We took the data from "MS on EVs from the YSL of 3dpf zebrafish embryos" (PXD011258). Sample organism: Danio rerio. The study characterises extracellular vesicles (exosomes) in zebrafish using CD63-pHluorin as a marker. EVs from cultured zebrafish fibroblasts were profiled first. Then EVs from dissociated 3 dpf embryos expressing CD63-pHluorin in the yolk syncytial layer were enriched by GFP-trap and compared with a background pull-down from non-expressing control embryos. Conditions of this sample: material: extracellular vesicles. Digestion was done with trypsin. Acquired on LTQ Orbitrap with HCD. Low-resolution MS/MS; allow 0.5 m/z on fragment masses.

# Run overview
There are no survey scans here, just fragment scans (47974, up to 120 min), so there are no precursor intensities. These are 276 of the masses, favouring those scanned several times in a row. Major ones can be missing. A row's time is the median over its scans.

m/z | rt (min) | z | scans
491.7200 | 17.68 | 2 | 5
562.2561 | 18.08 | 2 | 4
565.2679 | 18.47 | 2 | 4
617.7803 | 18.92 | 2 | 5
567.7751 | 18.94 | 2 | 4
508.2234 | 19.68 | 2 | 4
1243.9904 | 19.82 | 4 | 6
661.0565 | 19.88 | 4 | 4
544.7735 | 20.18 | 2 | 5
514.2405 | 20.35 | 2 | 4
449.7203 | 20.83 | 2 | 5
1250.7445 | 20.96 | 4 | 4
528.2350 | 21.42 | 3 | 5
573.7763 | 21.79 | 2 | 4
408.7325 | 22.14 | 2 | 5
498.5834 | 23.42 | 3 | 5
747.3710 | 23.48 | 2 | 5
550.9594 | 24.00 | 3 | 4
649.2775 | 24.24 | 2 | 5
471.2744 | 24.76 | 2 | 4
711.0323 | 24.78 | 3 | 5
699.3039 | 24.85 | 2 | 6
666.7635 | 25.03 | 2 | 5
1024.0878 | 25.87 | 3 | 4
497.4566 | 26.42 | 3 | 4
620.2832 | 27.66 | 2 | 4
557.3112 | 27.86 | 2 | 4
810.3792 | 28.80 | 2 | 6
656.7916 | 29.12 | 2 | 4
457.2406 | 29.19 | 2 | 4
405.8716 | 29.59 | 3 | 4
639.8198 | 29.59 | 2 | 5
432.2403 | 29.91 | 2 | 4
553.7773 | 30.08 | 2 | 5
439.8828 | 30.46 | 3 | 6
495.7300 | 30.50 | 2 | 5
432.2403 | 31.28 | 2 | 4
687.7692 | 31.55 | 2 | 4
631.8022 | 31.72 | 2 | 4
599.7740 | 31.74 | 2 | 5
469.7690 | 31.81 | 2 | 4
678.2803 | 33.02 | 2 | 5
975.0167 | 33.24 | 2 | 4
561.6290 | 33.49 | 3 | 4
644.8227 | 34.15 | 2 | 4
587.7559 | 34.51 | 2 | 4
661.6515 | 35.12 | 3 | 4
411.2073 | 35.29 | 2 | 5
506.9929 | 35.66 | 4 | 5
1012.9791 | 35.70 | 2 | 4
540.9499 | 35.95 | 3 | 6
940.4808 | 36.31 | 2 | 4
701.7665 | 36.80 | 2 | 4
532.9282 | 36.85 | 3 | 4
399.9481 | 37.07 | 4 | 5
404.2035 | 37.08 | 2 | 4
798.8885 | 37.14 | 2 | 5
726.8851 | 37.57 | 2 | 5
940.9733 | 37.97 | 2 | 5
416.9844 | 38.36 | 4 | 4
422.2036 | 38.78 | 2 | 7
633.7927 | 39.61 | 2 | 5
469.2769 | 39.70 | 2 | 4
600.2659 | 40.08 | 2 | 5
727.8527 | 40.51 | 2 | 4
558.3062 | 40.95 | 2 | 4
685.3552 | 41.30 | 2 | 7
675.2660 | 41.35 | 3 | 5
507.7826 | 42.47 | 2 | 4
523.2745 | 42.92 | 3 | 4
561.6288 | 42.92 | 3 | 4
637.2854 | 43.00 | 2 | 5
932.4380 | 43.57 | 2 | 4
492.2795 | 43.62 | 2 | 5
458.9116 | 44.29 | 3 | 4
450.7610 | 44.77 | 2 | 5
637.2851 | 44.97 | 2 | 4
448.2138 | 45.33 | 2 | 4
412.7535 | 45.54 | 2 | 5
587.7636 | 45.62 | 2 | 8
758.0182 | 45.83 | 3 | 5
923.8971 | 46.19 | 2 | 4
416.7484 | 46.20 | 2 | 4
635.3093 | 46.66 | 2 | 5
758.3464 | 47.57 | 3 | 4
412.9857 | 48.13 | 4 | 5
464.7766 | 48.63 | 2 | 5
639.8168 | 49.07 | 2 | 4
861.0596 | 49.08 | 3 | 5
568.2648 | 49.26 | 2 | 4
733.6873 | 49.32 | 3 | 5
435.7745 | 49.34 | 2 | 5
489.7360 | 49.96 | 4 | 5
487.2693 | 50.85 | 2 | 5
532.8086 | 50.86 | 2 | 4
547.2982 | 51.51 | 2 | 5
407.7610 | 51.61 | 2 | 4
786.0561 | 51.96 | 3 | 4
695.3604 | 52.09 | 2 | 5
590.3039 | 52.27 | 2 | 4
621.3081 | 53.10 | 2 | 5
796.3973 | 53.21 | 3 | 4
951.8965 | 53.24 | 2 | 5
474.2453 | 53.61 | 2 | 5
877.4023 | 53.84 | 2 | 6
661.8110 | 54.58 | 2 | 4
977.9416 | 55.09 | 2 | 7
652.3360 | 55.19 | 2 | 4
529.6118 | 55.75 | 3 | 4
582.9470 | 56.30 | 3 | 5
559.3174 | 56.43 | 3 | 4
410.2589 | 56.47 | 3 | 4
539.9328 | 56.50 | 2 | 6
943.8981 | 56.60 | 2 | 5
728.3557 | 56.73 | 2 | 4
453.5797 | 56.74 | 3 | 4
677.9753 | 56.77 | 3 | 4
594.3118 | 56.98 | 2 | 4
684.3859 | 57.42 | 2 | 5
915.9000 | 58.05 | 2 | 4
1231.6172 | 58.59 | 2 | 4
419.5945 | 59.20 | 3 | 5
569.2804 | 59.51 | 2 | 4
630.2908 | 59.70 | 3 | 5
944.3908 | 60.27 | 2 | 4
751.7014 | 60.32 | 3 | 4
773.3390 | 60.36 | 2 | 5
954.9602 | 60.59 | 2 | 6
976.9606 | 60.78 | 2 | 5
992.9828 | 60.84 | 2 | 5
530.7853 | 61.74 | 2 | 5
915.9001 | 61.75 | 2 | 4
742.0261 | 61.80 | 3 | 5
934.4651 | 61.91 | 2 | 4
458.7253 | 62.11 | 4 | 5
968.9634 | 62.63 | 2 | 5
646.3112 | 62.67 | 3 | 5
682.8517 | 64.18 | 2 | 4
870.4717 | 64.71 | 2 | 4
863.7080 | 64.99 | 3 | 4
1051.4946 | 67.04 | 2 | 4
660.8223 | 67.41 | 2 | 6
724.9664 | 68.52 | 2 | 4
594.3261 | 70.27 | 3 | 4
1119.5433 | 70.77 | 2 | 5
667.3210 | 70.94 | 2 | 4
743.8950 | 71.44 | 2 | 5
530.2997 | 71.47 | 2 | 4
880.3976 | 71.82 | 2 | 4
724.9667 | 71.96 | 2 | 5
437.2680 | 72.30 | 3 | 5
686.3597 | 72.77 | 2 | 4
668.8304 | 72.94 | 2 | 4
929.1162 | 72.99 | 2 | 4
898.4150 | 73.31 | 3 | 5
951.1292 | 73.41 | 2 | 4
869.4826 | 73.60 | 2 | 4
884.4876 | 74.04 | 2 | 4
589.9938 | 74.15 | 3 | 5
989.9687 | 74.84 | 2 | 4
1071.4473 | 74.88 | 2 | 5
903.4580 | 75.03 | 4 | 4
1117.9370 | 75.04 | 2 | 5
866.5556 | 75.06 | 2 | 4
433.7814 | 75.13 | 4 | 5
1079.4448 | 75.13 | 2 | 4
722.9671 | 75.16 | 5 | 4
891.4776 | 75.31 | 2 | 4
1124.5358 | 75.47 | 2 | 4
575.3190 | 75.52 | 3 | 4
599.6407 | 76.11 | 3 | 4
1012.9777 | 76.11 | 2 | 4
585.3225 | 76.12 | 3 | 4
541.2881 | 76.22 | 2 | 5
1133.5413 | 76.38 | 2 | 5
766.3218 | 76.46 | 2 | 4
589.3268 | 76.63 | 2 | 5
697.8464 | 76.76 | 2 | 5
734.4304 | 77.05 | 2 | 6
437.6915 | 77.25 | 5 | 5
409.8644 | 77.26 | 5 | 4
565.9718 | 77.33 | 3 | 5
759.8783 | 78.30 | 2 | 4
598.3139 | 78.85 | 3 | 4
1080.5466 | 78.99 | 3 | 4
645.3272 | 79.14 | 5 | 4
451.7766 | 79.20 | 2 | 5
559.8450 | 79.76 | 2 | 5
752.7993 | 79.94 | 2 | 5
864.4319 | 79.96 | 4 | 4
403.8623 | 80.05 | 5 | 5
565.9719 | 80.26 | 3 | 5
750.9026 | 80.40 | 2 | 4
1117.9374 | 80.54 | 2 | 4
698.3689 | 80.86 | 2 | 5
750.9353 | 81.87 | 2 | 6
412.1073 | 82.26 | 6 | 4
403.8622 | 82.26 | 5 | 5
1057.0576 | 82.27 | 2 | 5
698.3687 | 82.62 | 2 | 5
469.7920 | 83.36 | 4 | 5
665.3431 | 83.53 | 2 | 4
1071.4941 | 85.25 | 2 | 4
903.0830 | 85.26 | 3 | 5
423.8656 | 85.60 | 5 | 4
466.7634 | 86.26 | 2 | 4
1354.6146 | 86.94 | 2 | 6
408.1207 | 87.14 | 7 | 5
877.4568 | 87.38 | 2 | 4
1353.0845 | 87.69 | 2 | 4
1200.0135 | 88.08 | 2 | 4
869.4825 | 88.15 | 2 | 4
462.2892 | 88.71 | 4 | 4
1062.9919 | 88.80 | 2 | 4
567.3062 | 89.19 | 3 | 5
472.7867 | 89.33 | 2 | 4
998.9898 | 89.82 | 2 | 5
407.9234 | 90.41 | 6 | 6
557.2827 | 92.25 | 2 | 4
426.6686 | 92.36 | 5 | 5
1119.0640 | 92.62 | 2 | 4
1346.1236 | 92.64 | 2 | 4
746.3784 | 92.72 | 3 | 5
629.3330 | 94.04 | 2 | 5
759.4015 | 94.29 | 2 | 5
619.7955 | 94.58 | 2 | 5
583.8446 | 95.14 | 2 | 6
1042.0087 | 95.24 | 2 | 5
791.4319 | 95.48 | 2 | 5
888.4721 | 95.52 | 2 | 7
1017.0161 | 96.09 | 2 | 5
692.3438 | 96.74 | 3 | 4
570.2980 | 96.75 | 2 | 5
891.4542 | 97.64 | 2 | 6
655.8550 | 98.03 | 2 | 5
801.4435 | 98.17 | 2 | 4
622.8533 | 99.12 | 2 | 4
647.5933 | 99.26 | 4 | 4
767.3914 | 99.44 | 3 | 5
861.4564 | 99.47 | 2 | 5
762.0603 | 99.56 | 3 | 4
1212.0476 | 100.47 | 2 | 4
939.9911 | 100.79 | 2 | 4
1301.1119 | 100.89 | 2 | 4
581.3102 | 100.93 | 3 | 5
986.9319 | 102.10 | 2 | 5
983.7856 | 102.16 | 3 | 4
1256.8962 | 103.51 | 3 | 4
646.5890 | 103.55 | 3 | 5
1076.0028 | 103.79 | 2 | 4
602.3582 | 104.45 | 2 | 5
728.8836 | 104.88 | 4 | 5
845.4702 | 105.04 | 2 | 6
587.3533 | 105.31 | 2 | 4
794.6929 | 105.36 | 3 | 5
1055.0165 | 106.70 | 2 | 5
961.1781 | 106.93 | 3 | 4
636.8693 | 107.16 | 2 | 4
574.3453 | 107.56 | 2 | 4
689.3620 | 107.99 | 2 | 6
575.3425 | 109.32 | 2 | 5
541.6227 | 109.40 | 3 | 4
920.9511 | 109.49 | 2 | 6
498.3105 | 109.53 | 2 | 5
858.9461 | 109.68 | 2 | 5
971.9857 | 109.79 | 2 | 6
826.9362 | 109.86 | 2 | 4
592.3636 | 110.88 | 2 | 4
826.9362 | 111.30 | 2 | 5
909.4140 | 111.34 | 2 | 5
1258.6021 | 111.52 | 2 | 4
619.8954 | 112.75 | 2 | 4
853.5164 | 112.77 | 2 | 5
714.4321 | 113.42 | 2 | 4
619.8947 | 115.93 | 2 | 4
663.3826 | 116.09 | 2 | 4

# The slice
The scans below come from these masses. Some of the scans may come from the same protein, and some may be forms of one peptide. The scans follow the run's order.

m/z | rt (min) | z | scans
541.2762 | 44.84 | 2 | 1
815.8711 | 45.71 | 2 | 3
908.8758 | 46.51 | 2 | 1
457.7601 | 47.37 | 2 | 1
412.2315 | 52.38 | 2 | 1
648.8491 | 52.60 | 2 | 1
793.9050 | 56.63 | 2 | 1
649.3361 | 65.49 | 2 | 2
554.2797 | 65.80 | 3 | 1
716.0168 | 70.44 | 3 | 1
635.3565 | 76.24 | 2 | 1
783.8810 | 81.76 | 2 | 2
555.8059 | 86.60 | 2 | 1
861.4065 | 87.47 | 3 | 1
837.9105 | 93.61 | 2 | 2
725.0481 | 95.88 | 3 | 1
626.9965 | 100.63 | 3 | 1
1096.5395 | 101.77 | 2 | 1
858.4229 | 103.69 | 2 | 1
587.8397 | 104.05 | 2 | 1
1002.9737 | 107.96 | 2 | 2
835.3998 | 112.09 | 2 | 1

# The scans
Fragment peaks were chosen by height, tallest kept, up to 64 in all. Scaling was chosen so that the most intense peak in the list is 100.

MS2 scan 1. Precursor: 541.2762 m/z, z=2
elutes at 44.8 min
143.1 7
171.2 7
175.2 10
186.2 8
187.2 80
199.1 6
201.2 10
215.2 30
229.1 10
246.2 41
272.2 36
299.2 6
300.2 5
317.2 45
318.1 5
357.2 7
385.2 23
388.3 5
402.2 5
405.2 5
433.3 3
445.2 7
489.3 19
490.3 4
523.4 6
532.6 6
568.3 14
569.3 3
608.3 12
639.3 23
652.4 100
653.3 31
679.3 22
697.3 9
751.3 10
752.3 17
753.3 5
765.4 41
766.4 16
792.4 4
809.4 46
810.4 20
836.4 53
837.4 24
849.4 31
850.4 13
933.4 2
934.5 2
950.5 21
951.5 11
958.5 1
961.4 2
Interpretation: MNAIYTNVR, 0.99
From: Apolipoprotein Bb, tandem duplicate 1 isoform X1 (apobb.1, A0A8M2B7H0)
Peak identities: [(175.2, "y1"), (388.3, "y3"), (489.3, "y4"), (652.4, "y5"), (765.4, "y6"), (836.4, "y7"), (950.5, "y8"), (246.2, "b2"), (317.2, "b3"), (933.4, "y8-NH3"), (229.1, "b2-NH3"), (299.2, "b3-H2O"), (402.2, "a4"), (490.3, "y4 isotope"), (653.3, "y5 isotope"), (766.4, "y6 isotope"), (837.4, "y7 isotope"), (951.5, "y8 isotope")]

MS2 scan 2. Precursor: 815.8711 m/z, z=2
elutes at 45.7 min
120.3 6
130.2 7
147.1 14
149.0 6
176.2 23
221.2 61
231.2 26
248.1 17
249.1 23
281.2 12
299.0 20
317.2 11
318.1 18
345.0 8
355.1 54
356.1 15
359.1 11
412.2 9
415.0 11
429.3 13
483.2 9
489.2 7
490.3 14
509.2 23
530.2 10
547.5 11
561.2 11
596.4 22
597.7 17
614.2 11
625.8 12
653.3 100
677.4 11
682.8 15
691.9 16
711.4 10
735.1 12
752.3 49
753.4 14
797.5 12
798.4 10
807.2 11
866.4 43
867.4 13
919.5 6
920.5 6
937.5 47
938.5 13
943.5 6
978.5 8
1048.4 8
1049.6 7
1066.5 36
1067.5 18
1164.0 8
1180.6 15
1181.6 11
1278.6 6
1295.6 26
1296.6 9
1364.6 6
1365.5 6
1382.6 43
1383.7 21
Interpretation: FTSN[Deamidated]NEANVGSFNTK, 0.75 / FTSNN[Deamidated]EANVGSFNTK, 0.15
Same sequence; the site is what is uncertain.
From: Apolipoprotein Bb, tandem duplicate 1 isoform X1 (apobb.1, A0A8M2B7H0)
Peak identities, assuming the first: [(147.1, "y1"), (248.1, "y2"), (509.2, "y4"), (596.4, "y5"), (653.3, "y6"), (752.3, "y7"), (866.4, "y8"), (937.5, "y9"), (1066.5, "y10"), (1180.6, "y11"), (1295.6, "y12"), (1382.6, "y13"), (691.9, "y13 2+"), (249.1, "b2"), (978.5, "b9"), (130.2, "y1-NH3"), (345.0, "y3-NH3"), (919.5, "y9-H2O"), (920.5, "y9-NH3"), (1048.4, "y10-H2O"), (1278.6, "y12-NH3"), (1364.6, "y13-H2O"), (318.1, "b3-H2O"), (677.4, "b6-NH3"), (221.2, "a2"), (231.2, "b2-H2O or y2-NH3"), (807.2, "precursor-H2O 2+"), (753.4, "y7 isotope"), (867.4, "y8 isotope"), (938.5, "y9 isotope"), (1067.5, "y10 isotope"), (1181.6, "y11 isotope"), (1296.6, "y12 isotope")]

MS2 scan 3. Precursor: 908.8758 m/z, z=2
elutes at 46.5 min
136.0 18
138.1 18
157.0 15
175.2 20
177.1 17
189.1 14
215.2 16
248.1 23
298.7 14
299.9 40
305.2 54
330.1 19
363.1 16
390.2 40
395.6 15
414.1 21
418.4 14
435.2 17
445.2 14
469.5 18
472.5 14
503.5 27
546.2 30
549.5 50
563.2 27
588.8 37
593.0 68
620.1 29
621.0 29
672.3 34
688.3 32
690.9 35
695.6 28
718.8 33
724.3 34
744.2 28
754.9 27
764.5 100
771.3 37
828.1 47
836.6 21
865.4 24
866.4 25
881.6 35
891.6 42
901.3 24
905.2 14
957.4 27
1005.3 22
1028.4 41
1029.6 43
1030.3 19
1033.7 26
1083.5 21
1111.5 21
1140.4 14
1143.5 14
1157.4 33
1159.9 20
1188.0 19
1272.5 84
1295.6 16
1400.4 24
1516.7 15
Interpretation: C[Carbamidomethyl]SGLQNEYTGSGPMC[Carbamidomethyl]R, 0.99
From: Fatty-acid amide hydrolase 2-B (faah2b, Q05AM4)
Peak identities: [(175.2, "y1"), (563.2, "y4"), (620.1, "y5"), (764.5, "y7"), (865.4, "y8"), (1028.4, "y9"), (1157.4, "y10"), (248.1, "b2"), (305.2, "b3"), (418.4, "b4"), (546.2, "b5"), (157.0, "y1-H2O"), (1140.4, "y10-NH3"), (771.3, "b7-H2O"), (390.2, "a4"), (136.0, "immonium Y")]

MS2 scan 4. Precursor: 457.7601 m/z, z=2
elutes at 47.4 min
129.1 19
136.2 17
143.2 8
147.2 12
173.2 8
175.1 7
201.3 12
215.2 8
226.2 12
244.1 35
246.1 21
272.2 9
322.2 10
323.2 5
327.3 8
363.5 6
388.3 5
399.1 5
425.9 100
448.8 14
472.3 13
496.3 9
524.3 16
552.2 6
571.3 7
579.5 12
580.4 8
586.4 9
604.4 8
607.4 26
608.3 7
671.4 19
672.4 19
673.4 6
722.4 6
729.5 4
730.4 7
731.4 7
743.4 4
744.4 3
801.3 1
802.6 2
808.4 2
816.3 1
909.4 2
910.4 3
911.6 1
Interpretation: KPTVNMPK, 0.85
From: Neuroblast differentiation-associated protein AHNAK (si:ch211-125o16.4, A0A8M2B557)
Peak identities: [(147.2, "y1"), (244.1, "y2"), (226.2, "b2"), (327.3, "b3"), (671.4, "b6"), (129.1, "y1-H2O"), (472.3, "y4-NH3"), (571.3, "y5-NH3"), (672.4, "y6-NH3"), (448.8, "precursor-H2O 2+"), (673.4, "y6-NH3 isotope")]

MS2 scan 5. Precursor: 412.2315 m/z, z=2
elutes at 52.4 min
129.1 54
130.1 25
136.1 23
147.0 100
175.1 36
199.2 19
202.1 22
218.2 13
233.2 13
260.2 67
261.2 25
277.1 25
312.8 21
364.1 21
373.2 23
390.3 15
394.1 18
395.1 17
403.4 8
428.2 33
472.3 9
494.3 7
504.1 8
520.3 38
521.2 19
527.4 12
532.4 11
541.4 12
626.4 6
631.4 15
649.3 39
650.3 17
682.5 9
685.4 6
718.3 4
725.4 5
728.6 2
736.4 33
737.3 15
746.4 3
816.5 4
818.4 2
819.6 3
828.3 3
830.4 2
Interpretation: SSEFILK, 0.99
From: Fatty-acid amide hydrolase 2-B (faah2b, Q05AM4)
Peak identities: [(260.2, "y2"), (373.2, "y3"), (520.3, "y4"), (649.3, "y5"), (736.4, "y6"), (175.1, "b2"), (129.1, "y1-H2O"), (631.4, "y5-H2O"), (718.3, "y6-H2O"), (147.0, "y1 or a2"), (403.4, "precursor-H2O 2+"), (650.3, "y5 isotope"), (737.3, "y6 isotope")]

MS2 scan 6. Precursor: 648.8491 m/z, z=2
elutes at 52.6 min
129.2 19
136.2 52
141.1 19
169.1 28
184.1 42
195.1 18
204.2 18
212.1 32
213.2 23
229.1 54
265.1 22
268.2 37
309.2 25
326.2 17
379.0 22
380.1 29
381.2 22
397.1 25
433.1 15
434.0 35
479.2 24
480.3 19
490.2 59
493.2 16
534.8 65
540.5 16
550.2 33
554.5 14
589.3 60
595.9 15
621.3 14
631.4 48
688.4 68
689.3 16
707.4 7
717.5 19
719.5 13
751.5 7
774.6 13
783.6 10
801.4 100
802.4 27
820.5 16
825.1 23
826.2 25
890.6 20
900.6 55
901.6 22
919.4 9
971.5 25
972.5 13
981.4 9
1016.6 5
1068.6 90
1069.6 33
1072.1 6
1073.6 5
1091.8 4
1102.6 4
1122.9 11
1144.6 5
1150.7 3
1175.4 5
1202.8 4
Interpretation: NNPAVLVVGNN[Deamidated]GK, 0.90 / NNPAVLVVGN[Deamidated]NGK, 0.05
Same sequence; the site is what is uncertain.
From: Protein ERGIC-53 precursor (lman1, A0AB13A3S9)
Peak identities, assuming the first: [(204.2, "y2"), (433.1, "y4"), (490.2, "y5"), (589.3, "y6"), (688.4, "y7"), (801.4, "y8"), (900.6, "y9"), (971.5, "y10"), (1068.6, "y11"), (534.8, "y11 2+"), (229.1, "b2"), (326.2, "b3"), (397.1, "b4"), (1150.7, "b12"), (212.1, "b2-NH3"), (309.2, "b3-NH3"), (380.1, "b4-NH3"), (479.2, "b5-NH3"), (689.3, "y7 isotope"), (802.4, "y8 isotope"), (901.6, "y9 isotope"), (972.5, "y10 isotope"), (1069.6, "y11 isotope")]

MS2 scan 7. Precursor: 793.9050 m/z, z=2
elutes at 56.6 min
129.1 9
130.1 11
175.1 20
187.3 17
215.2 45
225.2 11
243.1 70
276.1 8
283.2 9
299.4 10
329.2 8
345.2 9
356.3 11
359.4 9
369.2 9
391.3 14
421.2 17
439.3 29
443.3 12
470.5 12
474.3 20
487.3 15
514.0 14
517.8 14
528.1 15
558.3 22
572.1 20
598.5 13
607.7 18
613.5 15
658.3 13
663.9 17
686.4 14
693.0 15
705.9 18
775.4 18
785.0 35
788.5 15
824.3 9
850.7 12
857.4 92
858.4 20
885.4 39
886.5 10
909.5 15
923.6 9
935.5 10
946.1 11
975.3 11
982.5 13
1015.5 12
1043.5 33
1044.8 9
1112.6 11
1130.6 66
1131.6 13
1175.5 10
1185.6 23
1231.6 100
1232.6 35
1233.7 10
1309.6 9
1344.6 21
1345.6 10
Interpretation: EIITSGTPS[Formyl]DAAIQR, 0.85
From: Apolipoprotein Bb, tandem duplicate 1 isoform X1 (apobb.1, A0A8M2B7H0)
Peak identities: [(175.1, "y1"), (487.3, "y4"), (558.3, "y5"), (788.5, "y7"), (885.4, "y8"), (443.3, "y8 2+"), (1043.5, "y10"), (1130.6, "y11"), (1231.6, "y12"), (1344.6, "y13"), (243.1, "b2"), (356.3, "b3"), (225.2, "b2-H2O"), (439.3, "b4-H2O"), (215.2, "a2"), (785.0, "precursor-H2O 2+"), (886.5, "y8 isotope"), (1131.6, "y11 isotope"), (1232.6, "y12 isotope"), (1345.6, "y13 isotope")]

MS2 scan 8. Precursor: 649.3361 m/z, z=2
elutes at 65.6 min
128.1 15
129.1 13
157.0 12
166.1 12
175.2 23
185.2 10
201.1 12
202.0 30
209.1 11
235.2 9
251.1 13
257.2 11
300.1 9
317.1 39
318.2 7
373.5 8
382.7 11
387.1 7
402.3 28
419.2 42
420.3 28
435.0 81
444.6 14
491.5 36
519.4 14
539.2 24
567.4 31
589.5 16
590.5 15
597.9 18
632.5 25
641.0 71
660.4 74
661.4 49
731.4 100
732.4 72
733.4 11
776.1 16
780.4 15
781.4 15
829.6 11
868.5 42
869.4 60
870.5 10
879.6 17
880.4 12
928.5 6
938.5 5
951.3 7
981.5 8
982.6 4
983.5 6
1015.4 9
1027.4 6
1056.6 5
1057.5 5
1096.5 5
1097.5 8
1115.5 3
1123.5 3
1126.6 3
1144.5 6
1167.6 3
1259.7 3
Interpretation: NSDLHAAAVPFR, 0.99
From: Apolipoprotein Bb, tandem duplicate 1 isoform X1 (apobb.1, A0A8M2B7H0)
Peak identities: [(175.2, "y1"), (419.2, "y3"), (589.5, "y5"), (660.4, "y6"), (731.4, "y7"), (868.5, "y8"), (435.0, "y8 2+"), (981.5, "y9"), (491.5, "y9 2+"), (1096.5, "y10"), (202.0, "b2"), (317.1, "b3"), (567.4, "b5"), (780.4, "b8"), (879.6, "b9"), (1123.5, "b11"), (185.2, "b2-NH3"), (300.1, "b3-NH3"), (539.2, "a5"), (402.3, "y3-NH3 or a4"), (880.4, "b9 isotope"), (982.6, "y9 isotope")]

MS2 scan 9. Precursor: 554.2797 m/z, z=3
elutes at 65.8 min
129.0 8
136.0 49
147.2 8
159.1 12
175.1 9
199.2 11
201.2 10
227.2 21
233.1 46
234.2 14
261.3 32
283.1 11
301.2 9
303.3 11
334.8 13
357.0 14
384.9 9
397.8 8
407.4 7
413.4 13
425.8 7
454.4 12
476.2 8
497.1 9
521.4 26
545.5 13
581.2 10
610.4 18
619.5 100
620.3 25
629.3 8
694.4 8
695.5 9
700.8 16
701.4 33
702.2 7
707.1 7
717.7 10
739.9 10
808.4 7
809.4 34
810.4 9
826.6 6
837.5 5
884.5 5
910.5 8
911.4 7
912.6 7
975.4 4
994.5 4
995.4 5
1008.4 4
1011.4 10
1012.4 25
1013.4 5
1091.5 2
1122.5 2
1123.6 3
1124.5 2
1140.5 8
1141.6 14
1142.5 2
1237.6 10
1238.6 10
Interpretation: IFYPETTDIYDRK, 0.99
From: Ras GTPase-activating-like protein IQGAP1 isoform X1 (iqgap1, A0AC58FXE0)
Peak identities: [(147.2, "y1"), (303.3, "y2"), (581.2, "y4"), (694.4, "y5"), (809.4, "y6"), (910.5, "y7"), (1011.4, "y8"), (1140.5, "y9"), (1237.6, "y10"), (619.5, "y10 2+"), (413.4, "y10 3+"), (700.8, "y11 2+"), (261.3, "b2"), (521.4, "b4"), (994.5, "y8-NH3"), (1122.5, "y9-H2O"), (1123.6, "y9-NH3"), (610.4, "y10-H2O 2+"), (233.1, "a2"), (136.0, "immonium Y"), (810.4, "y6 isotope"), (1238.6, "y10 isotope")]

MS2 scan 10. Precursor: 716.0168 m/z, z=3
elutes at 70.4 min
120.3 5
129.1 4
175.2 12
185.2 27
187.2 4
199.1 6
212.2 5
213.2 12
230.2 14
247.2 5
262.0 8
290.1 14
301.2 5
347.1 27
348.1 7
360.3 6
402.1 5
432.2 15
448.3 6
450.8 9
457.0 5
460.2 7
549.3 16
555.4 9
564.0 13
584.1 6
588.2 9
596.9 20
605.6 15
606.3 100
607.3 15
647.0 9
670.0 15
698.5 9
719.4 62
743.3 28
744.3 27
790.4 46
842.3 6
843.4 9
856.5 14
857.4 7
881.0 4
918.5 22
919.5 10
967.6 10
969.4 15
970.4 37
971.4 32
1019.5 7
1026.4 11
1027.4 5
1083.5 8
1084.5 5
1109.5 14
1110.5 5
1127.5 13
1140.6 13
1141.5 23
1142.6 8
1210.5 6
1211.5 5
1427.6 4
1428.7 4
Interpretation: LVFDHQNDGTTQALGTC[Carbamidomethyl]LR, 0.99
From: Protein ERGIC-53 precursor (lman1, A0AB13A3S9)
Peak identities: [(175.2, "y1"), (448.3, "y3"), (549.3, "y4"), (606.3, "y5"), (719.4, "y6"), (790.4, "y7"), (918.5, "y8"), (1019.5, "y9"), (647.0, "y12 2+"), (967.6, "y17 2+"), (213.2, "b2"), (360.3, "b3"), (969.4, "b8"), (1026.4, "b9"), (1127.5, "b10"), (1427.6, "b13"), (588.2, "y5-H2O"), (1109.5, "b10-H2O"), (555.4, "b10-H2O 2+"), (1210.5, "b11-H2O"), (670.0, "b12-H2O 2+"), (185.2, "a2"), (607.3, "y5 isotope"), (919.5, "y8 isotope"), (1027.4, "b9 isotope"), (1110.5, "b10-H2O isotope"), (1428.7, "b13 isotope")]

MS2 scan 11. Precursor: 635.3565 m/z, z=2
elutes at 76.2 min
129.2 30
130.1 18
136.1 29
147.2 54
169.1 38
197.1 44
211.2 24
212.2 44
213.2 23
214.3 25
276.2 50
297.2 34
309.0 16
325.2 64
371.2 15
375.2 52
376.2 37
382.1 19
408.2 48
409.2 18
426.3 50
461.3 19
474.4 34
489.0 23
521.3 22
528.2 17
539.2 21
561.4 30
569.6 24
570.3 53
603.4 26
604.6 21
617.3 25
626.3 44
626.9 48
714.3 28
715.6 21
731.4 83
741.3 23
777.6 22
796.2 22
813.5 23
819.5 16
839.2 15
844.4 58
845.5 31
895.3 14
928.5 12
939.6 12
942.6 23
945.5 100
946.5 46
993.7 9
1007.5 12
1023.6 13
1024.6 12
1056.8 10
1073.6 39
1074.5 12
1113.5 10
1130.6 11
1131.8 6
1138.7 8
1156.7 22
Interpretation: [Delta:H(2)C(2)]-LGQTLQEVVEK, 0.90
From: Apolipoprotein Bb, tandem duplicate 1 isoform X1 (apobb.1, A0A8M2B7H0)
Peak identities: [(147.2, "y1"), (276.2, "y2"), (375.2, "y3"), (474.4, "y4"), (603.4, "y5"), (731.4, "y6"), (844.4, "y7"), (945.5, "y8"), (1073.6, "y9"), (1130.6, "y10"), (197.1, "b2"), (325.2, "b3"), (426.3, "b4"), (539.2, "b5"), (129.2, "y1-H2O"), (408.2, "b4-H2O"), (521.3, "b5-H2O"), (169.1, "a2"), (297.2, "a3"), (626.3, "precursor-H2O 2+"), (845.5, "y7 isotope"), (946.5, "y8 isotope"), (1074.5, "y9 isotope"), (1131.8, "y10 isotope")]

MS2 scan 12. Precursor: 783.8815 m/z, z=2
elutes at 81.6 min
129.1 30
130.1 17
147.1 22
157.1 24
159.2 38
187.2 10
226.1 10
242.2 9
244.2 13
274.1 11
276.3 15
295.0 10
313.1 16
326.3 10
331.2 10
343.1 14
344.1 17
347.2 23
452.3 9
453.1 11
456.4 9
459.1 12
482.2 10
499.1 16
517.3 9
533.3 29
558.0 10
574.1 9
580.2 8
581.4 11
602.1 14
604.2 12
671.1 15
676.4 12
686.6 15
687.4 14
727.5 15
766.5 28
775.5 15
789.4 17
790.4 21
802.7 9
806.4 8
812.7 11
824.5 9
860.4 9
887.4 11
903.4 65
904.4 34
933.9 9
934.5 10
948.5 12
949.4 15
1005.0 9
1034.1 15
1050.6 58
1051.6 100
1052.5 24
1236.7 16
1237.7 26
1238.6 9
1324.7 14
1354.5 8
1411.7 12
Interpretation: GVSSWFNNAASVAEK, 0.99
From: Solute carrier family 3 member 2a (slc3a2a, F1QSI9)
Peak identities: [(147.1, "y1"), (276.3, "y2"), (347.2, "y3"), (533.3, "y5"), (604.2, "y6"), (789.4, "y8"), (903.4, "y9"), (452.3, "y9 2+"), (1050.6, "y10"), (1236.7, "y11"), (157.1, "b2"), (244.2, "b3"), (331.2, "b4"), (517.3, "b5"), (226.1, "b3-H2O"), (129.1, "a2"), (159.2, "immonium W"), (904.4, "y9 isotope")]

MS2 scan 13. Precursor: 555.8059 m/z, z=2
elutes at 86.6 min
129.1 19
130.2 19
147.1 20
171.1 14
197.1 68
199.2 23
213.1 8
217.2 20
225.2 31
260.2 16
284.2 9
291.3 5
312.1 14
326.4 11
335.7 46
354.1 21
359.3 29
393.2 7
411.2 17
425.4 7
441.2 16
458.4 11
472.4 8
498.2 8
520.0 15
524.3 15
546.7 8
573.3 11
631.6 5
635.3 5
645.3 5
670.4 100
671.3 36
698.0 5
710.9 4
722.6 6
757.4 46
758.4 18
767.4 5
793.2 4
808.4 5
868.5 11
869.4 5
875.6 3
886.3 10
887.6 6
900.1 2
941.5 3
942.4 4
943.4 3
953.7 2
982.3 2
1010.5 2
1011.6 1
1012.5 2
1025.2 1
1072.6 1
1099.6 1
Interpretation: [Gln->pyro-Glu]-QIESPDVVLK, 0.99
From: Apolipoprotein Bb, tandem duplicate 1 isoform X1 (apobb.1, A0A8M2B7H0)
Peak identities: [(147.1, "y1"), (260.2, "y2"), (359.3, "y3"), (458.4, "y4"), (573.3, "y5"), (670.4, "y6"), (335.7, "y6 2+"), (757.4, "y7"), (886.3, "y8"), (225.2, "b2"), (354.1, "b3"), (441.2, "b4"), (129.1, "y1-H2O"), (868.5, "y8-H2O"), (635.3, "b6-H2O"), (197.1, "a2"), (546.7, "precursor-H2O 2+"), (671.3, "y6 isotope"), (758.4, "y7 isotope")]

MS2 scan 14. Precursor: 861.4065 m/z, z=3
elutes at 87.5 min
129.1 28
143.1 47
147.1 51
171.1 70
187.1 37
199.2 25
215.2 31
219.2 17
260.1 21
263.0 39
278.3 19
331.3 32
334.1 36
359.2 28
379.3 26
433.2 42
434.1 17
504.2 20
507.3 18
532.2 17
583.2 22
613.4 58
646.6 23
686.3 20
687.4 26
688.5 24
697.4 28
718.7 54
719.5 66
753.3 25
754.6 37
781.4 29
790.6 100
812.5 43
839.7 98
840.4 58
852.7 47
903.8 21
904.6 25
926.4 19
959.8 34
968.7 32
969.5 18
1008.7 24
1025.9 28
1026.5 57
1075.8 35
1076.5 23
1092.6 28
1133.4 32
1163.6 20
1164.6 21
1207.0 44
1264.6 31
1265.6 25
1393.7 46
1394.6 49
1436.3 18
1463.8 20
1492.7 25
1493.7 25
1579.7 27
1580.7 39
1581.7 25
Interpretation: VAFDVDENLSVETANEHVYATMK, 0.99
From: Apolipoprotein Bb, tandem duplicate 1 isoform X1 (apobb.1, A0A8M2B7H0)
Peak identities: [(147.1, "y1"), (278.3, "y2"), (379.3, "y3"), (613.4, "y5"), (1092.6, "y9"), (1163.6, "y10"), (1264.6, "y11"), (1393.7, "y12"), (697.4, "y12 2+"), (1492.7, "y13"), (1579.7, "y14"), (790.6, "y14 2+"), (903.8, "y16 2+"), (968.7, "y17 2+"), (1025.9, "y18 2+"), (1075.8, "y19 2+"), (1133.4, "y20 2+"), (1207.0, "y21 2+"), (171.1, "b2"), (433.2, "b4"), (532.2, "b5"), (129.1, "y1-H2O"), (260.1, "y2-H2O"), (781.4, "y14-H2O 2+"), (143.1, "a2"), (434.1, "b4 isotope"), (1265.6, "y11 isotope"), (1394.6, "y12 isotope"), (1493.7, "y13 isotope")]

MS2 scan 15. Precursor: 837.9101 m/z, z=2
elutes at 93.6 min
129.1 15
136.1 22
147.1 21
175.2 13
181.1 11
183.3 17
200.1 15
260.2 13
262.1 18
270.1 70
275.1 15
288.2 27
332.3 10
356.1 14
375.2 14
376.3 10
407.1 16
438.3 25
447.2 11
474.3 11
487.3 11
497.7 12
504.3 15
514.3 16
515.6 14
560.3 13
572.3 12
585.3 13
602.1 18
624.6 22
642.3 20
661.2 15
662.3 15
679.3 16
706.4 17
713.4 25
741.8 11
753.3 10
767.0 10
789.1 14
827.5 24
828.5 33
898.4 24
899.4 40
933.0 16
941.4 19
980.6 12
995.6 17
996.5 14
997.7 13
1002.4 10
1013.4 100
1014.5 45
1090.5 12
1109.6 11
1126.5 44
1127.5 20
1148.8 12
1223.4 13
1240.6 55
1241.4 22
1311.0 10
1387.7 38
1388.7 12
Interpretation: SSIFNLNAN[Deamidated]AGFYQK, 0.80 / SSIFNLN[Deamidated]ANAGFYQK, 0.15
Same sequence; the site is what is uncertain.
From: Apolipoprotein Bb, tandem duplicate 1 isoform X1 (apobb.1, A0A8M2B7H0)
Peak identities, assuming the first: [(275.1, "y2"), (438.3, "y3"), (585.3, "y4"), (642.3, "y5"), (713.4, "y6"), (828.5, "y7"), (899.4, "y8"), (1013.4, "y9"), (1126.5, "y10"), (1240.6, "y11"), (1387.7, "y12"), (175.2, "b2"), (288.2, "b3"), (1090.5, "b11"), (129.1, "y1-H2O"), (1109.6, "y10-NH3"), (270.1, "b3-H2O"), (260.2, "a3"), (407.1, "a4"), (147.1, "y1 or a2"), (136.1, "immonium Y"), (1014.5, "y9 isotope"), (1127.5, "y10 isotope"), (1241.4, "y11 isotope"), (1388.7, "y12 isotope")]

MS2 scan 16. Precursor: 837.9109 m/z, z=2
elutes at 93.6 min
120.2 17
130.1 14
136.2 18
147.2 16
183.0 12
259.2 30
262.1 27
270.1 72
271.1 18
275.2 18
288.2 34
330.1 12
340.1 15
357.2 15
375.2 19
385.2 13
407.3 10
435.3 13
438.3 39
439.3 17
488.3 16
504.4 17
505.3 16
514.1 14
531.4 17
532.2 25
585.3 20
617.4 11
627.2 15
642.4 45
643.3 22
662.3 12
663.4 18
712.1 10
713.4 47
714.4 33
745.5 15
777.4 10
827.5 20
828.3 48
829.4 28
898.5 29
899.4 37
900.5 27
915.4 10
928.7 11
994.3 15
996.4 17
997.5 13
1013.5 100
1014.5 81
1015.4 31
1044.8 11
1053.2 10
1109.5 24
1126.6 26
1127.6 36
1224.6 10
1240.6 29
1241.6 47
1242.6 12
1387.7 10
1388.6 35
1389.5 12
Interpretation: SSIFNLNAN[Deamidated]AGFYQK, 0.80 / SSIFNLN[Deamidated]ANAGFYQK, 0.20
Same sequence; the site is what is uncertain.
From: Apolipoprotein Bb, tandem duplicate 1 isoform X1 (apobb.1, A0A8M2B7H0)
Peak identities, assuming the first: [(147.2, "y1"), (275.2, "y2"), (438.3, "y3"), (585.3, "y4"), (642.4, "y5"), (713.4, "y6"), (828.3, "y7"), (899.4, "y8"), (1013.5, "y9"), (1126.6, "y10"), (1240.6, "y11"), (1387.7, "y12"), (288.2, "b3"), (435.3, "b4"), (662.3, "b6"), (130.1, "y1-NH3"), (1109.5, "y10-NH3"), (270.1, "b3-H2O"), (532.2, "b5-NH3"), (407.3, "a4"), (120.2, "immonium F"), (136.2, "immonium Y"), (643.3, "y5 isotope"), (829.4, "y7 isotope"), (900.5, "y8 isotope"), (1014.5, "y9 isotope")]

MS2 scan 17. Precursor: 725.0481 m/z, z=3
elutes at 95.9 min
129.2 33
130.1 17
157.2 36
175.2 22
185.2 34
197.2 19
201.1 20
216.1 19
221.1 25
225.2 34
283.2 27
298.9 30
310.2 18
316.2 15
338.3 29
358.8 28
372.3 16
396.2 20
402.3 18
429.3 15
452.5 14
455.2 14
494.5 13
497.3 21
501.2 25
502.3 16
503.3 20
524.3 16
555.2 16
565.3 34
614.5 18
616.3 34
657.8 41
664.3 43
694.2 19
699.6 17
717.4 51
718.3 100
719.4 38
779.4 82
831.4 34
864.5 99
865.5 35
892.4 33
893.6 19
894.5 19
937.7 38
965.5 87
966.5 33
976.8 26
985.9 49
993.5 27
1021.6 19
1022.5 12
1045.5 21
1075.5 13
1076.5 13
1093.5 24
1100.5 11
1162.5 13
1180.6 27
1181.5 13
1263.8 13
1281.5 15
Interpretation: SHILNVDITSQTFTDVNLR, 0.99
From: Apolipoprotein Bb, tandem duplicate 1 isoform X1 (apobb.1, A0A8M2B7H0)
Peak identities: [(175.2, "y1"), (402.3, "y3"), (501.2, "y4"), (616.3, "y5"), (717.4, "y6"), (864.5, "y7"), (965.5, "y8"), (1093.5, "y9"), (1180.6, "y10"), (1281.5, "y11"), (225.2, "b2"), (338.3, "b3"), (565.3, "b5"), (283.2, "b5 2+"), (664.3, "b6"), (892.4, "b8"), (993.5, "b9"), (497.3, "b9 2+"), (157.2, "y1-H2O"), (1075.5, "y9-H2O"), (1076.5, "y9-NH3"), (310.2, "a3"), (779.4, "b7 or b14 2+"), (865.5, "y7 isotope"), (893.6, "b8 isotope"), (966.5, "y8 isotope"), (1181.5, "y10 isotope")]

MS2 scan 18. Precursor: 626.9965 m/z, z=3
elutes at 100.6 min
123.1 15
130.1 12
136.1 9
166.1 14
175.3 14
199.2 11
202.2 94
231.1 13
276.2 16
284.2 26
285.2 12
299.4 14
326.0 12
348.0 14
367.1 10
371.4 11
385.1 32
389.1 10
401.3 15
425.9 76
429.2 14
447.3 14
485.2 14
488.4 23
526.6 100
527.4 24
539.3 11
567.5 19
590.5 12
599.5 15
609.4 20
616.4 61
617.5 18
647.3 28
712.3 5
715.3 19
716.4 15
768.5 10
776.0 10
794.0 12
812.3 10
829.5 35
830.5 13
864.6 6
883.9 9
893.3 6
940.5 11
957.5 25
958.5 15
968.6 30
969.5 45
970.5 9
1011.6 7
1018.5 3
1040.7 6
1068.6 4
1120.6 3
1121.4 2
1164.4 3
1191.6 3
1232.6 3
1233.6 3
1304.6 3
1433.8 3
Interpretation: VM[Oxidation]TVAEFQQNVQSILR, 0.99
From: Apolipoprotein Bb, tandem duplicate 1 isoform X1 (apobb.1, A0A8M2B7H0)
Peak identities: [(401.3, "y3"), (488.4, "y4"), (616.4, "y5"), (715.3, "y6"), (829.5, "y7"), (957.5, "y8"), (1232.6, "y10"), (348.0, "b3"), (447.3, "b4"), (647.3, "b6"), (1164.4, "b10"), (940.5, "y8-NH3"), (1068.6, "y9-NH3"), (429.2, "b4-H2O"), (617.5, "y5 isotope"), (830.5, "y7 isotope"), (958.5, "y8 isotope")]

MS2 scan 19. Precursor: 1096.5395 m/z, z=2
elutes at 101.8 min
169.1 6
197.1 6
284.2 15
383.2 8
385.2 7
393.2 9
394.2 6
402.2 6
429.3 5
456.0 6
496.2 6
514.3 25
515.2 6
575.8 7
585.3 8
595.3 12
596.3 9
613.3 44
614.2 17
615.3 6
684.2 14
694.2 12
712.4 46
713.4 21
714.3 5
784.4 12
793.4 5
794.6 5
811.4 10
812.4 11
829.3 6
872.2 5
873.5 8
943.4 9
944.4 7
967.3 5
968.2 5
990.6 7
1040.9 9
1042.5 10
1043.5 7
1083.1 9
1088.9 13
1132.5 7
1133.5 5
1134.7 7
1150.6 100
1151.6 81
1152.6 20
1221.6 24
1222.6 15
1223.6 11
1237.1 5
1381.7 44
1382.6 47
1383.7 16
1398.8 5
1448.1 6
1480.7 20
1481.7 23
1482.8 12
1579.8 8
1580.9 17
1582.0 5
Interpretation: no peptide assigned

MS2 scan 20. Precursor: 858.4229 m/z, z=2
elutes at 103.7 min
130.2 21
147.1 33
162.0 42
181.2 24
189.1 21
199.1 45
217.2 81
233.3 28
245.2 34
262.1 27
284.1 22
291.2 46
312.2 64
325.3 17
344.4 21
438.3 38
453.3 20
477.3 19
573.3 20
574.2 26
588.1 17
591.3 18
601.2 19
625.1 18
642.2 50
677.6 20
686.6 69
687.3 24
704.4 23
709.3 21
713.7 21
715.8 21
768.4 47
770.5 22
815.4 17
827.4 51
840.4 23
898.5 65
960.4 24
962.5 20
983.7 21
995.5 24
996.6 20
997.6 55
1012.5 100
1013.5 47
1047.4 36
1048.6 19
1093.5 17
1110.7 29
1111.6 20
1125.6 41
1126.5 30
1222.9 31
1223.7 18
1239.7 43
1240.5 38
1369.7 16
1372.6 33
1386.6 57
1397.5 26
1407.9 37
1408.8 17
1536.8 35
Interpretation: [Acetyl]-SSIFNLNANAGFYQK, 0.50
From: Apolipoprotein Bb, tandem duplicate 1 isoform X1 (apobb.1, A0A8M2B7H0), if the peptide is right
Peak identities: [(147.1, "y1"), (438.3, "y3"), (642.2, "y5"), (827.4, "y7"), (898.5, "y8"), (1012.5, "y9"), (1125.6, "y10"), (1239.7, "y11"), (1386.6, "y12"), (217.2, "b2"), (477.3, "b4"), (591.3, "b5"), (704.4, "b6"), (995.5, "y9-NH3"), (1369.7, "y12-NH3"), (199.1, "b2-H2O"), (312.2, "b3-H2O"), (573.3, "b5-H2O"), (574.2, "b5-NH3"), (687.3, "b6-NH3"), (189.1, "a2"), (130.2, "b1 or y1-NH3"), (1013.5, "y9 isotope"), (1126.5, "y10 isotope"), (1240.5, "y11 isotope")]

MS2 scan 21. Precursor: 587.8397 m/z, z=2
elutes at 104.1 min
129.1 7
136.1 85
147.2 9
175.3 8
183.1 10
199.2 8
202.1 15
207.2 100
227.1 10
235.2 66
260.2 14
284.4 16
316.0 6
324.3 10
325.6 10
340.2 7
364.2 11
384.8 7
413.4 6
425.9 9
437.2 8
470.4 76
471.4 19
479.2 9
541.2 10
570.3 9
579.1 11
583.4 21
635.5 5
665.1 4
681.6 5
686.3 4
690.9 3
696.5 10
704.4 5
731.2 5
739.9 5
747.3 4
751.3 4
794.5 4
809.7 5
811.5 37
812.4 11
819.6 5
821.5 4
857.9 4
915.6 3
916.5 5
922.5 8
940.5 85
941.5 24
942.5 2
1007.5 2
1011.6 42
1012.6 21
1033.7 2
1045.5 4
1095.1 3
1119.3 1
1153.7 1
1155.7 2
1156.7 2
Interpretation: YAEDLLPLLK, 0.99
From: Fatty-acid amide hydrolase 2-B (faah2b, Q05AM4)
Peak identities: [(147.2, "y1"), (260.2, "y2"), (470.4, "y4"), (583.4, "y5"), (696.5, "y6"), (811.5, "y7"), (940.5, "y8"), (1011.6, "y9"), (235.2, "b2"), (364.2, "b3"), (479.2, "b4"), (915.6, "b8"), (129.1, "y1-H2O"), (794.5, "y7-NH3"), (922.5, "y8-H2O"), (207.2, "a2"), (579.1, "precursor-H2O 2+"), (471.4, "y4 isotope"), (812.4, "y7 isotope"), (941.5, "y8 isotope"), (1012.6, "y9 isotope")]

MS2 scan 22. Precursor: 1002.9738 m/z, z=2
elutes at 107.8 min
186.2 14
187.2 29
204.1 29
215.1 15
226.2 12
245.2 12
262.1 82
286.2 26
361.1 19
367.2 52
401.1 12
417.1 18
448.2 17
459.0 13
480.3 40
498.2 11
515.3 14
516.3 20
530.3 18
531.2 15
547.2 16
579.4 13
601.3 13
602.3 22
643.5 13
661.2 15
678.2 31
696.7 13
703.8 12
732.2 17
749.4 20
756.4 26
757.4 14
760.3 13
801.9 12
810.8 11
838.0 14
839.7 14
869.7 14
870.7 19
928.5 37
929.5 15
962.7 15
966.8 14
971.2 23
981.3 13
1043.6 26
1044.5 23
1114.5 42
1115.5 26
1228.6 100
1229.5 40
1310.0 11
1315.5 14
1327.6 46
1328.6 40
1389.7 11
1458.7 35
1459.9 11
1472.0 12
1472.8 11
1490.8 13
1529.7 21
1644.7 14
Interpretation: FNVDAMVNADGDLYLYGK, 0.99
From: Apolipoprotein Bb, tandem duplicate 1 isoform X1 (apobb.1, A0A8M2B7H0)
Peak identities: [(204.1, "y2"), (367.2, "y3"), (480.3, "y4"), (756.4, "y6"), (928.5, "y8"), (1043.6, "y9"), (1114.5, "y10"), (1228.6, "y11"), (1327.6, "y12"), (1458.7, "y13"), (1529.7, "y14"), (1644.7, "y15"), (262.1, "b2"), (361.1, "b3"), (547.2, "b5"), (678.2, "b6"), (186.2, "y2-H2O"), (187.2, "y2-NH3"), (245.2, "b2-NH3"), (530.3, "b5-NH3"), (661.2, "b6-NH3"), (760.3, "b7-NH3"), (448.2, "a4"), (749.4, "a7"), (757.4, "y6 isotope"), (929.5, "y8 isotope"), (1115.5, "y10 isotope"), (1229.5, "y11 isotope"), (1328.6, "y12 isotope"), (1459.9, "y13 isotope")]

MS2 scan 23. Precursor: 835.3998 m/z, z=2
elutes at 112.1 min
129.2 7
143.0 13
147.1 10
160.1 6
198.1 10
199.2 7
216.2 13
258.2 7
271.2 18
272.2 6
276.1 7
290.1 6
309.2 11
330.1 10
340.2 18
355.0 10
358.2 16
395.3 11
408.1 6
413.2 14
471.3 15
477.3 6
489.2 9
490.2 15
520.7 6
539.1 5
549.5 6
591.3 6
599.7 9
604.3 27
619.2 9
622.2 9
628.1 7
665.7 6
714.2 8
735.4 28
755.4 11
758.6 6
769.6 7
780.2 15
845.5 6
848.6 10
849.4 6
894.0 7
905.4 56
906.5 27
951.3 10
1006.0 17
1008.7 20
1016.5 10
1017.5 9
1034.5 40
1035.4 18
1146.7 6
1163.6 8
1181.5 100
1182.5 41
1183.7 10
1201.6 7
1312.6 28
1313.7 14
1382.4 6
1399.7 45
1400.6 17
Interpretation: AAQSMFEGLMNTLEK, 0.99
From: Apolipoprotein Bb, tandem duplicate 1 isoform X1 (apobb.1, A0A8M2B7H0)
Peak identities: [(147.1, "y1"), (276.1, "y2"), (490.2, "y4"), (604.3, "y5"), (735.4, "y6"), (848.6, "y7"), (905.4, "y8"), (1034.5, "y9"), (1181.5, "y10"), (591.3, "y10 2+"), (1312.6, "y11"), (1399.7, "y12"), (143.0, "b2"), (271.2, "b3"), (358.2, "b4"), (489.2, "b5"), (129.2, "y1-H2O"), (258.2, "y2-H2O"), (1016.5, "y9-H2O"), (755.4, "y13-H2O 2+"), (340.2, "b4-H2O"), (619.2, "b6-NH3"), (330.1, "a4"), (849.4, "y7 isotope"), (906.5, "y8 isotope"), (1035.4, "y9 isotope"), (1182.5, "y10 isotope"), (1313.7, "y11 isotope"), (1400.6, "y12 isotope")]

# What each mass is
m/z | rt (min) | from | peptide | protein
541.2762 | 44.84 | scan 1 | MNAIYTNVR | apobb.1
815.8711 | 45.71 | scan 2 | FTSN[Deamidated]NEANVGSFNTK (site uncertain) | apobb.1
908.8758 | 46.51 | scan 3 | C[Carbamidomethyl]SGLQNEYTGSGPMC[Carbamidomethyl]R | faah2b
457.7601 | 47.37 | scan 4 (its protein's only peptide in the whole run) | KPTVNMPK | si:ch211-125o16.4 (rests on one peptide)
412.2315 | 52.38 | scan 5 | SSEFILK | faah2b
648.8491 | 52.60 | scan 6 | NNPAVLVVGNN[Deamidated]GK (site uncertain) | lman1
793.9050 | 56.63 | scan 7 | EIITSGTPS[Formyl]DAAIQR | apobb.1
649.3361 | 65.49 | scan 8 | NSDLHAAAVPFR | apobb.1
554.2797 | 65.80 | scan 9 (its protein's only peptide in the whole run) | IFYPETTDIYDRK | iqgap1 (rests on one peptide)
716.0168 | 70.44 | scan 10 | LVFDHQNDGTTQALGTC[Carbamidomethyl]LR | lman1
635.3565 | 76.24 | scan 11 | [Delta:H(2)C(2)]-LGQTLQEVVEK | apobb.1
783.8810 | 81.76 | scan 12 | GVSSWFNNAASVAEK | slc3a2a
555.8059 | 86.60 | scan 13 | [Gln->pyro-Glu]-QIESPDVVLK | apobb.1
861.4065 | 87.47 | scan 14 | VAFDVDENLSVETANEHVYATMK | apobb.1
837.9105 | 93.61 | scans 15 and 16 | SSIFNLNAN[Deamidated]AGFYQK (site uncertain) | apobb.1
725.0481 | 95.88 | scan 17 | SHILNVDITSQTFTDVNLR | apobb.1
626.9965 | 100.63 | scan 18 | VM[Oxidation]TVAEFQQNVQSILR | apobb.1
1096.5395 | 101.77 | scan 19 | unassigned | -
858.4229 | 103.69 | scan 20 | [Acetyl]-SSIFNLNANAGFYQK (only a guess) | apobb.1, if the peptide is right
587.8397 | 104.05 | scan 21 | YAEDLLPLLK | faah2b
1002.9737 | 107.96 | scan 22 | FNVDAMVNADGDLYLYGK | apobb.1
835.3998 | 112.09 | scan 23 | AAQSMFEGLMNTLEK | apobb.1

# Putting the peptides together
- Scans 1, 2, 7, 8, 11, 13, 14, 15, 16, 17, 18, 22 and 23: 12 peptides of Apolipoprotein Bb, tandem duplicate 1 isoform X1 (apobb.1, A0A8M2B7H0). These scans cover residues 1779-1808, 2042-2056, 2180-2188, 3002-3016, 3205-3242, 3378-3396, 3468-3482, 3614-3629, 3641-3650 and 3652-3662 of its 3739 residues. Scan 20 may belong here too.
- Scans 3, 5 and 21: 3 peptides of Fatty-acid amide hydrolase 2-B (faah2b, Q05AM4). These scans cover residues 256-281 and 418-424 of its 526 residues.
- Scans 6 and 10: 2 peptides of Protein ERGIC-53 precursor (lman1, A0AB13A3S9). These scans cover residues 154-185 of its 503 residues.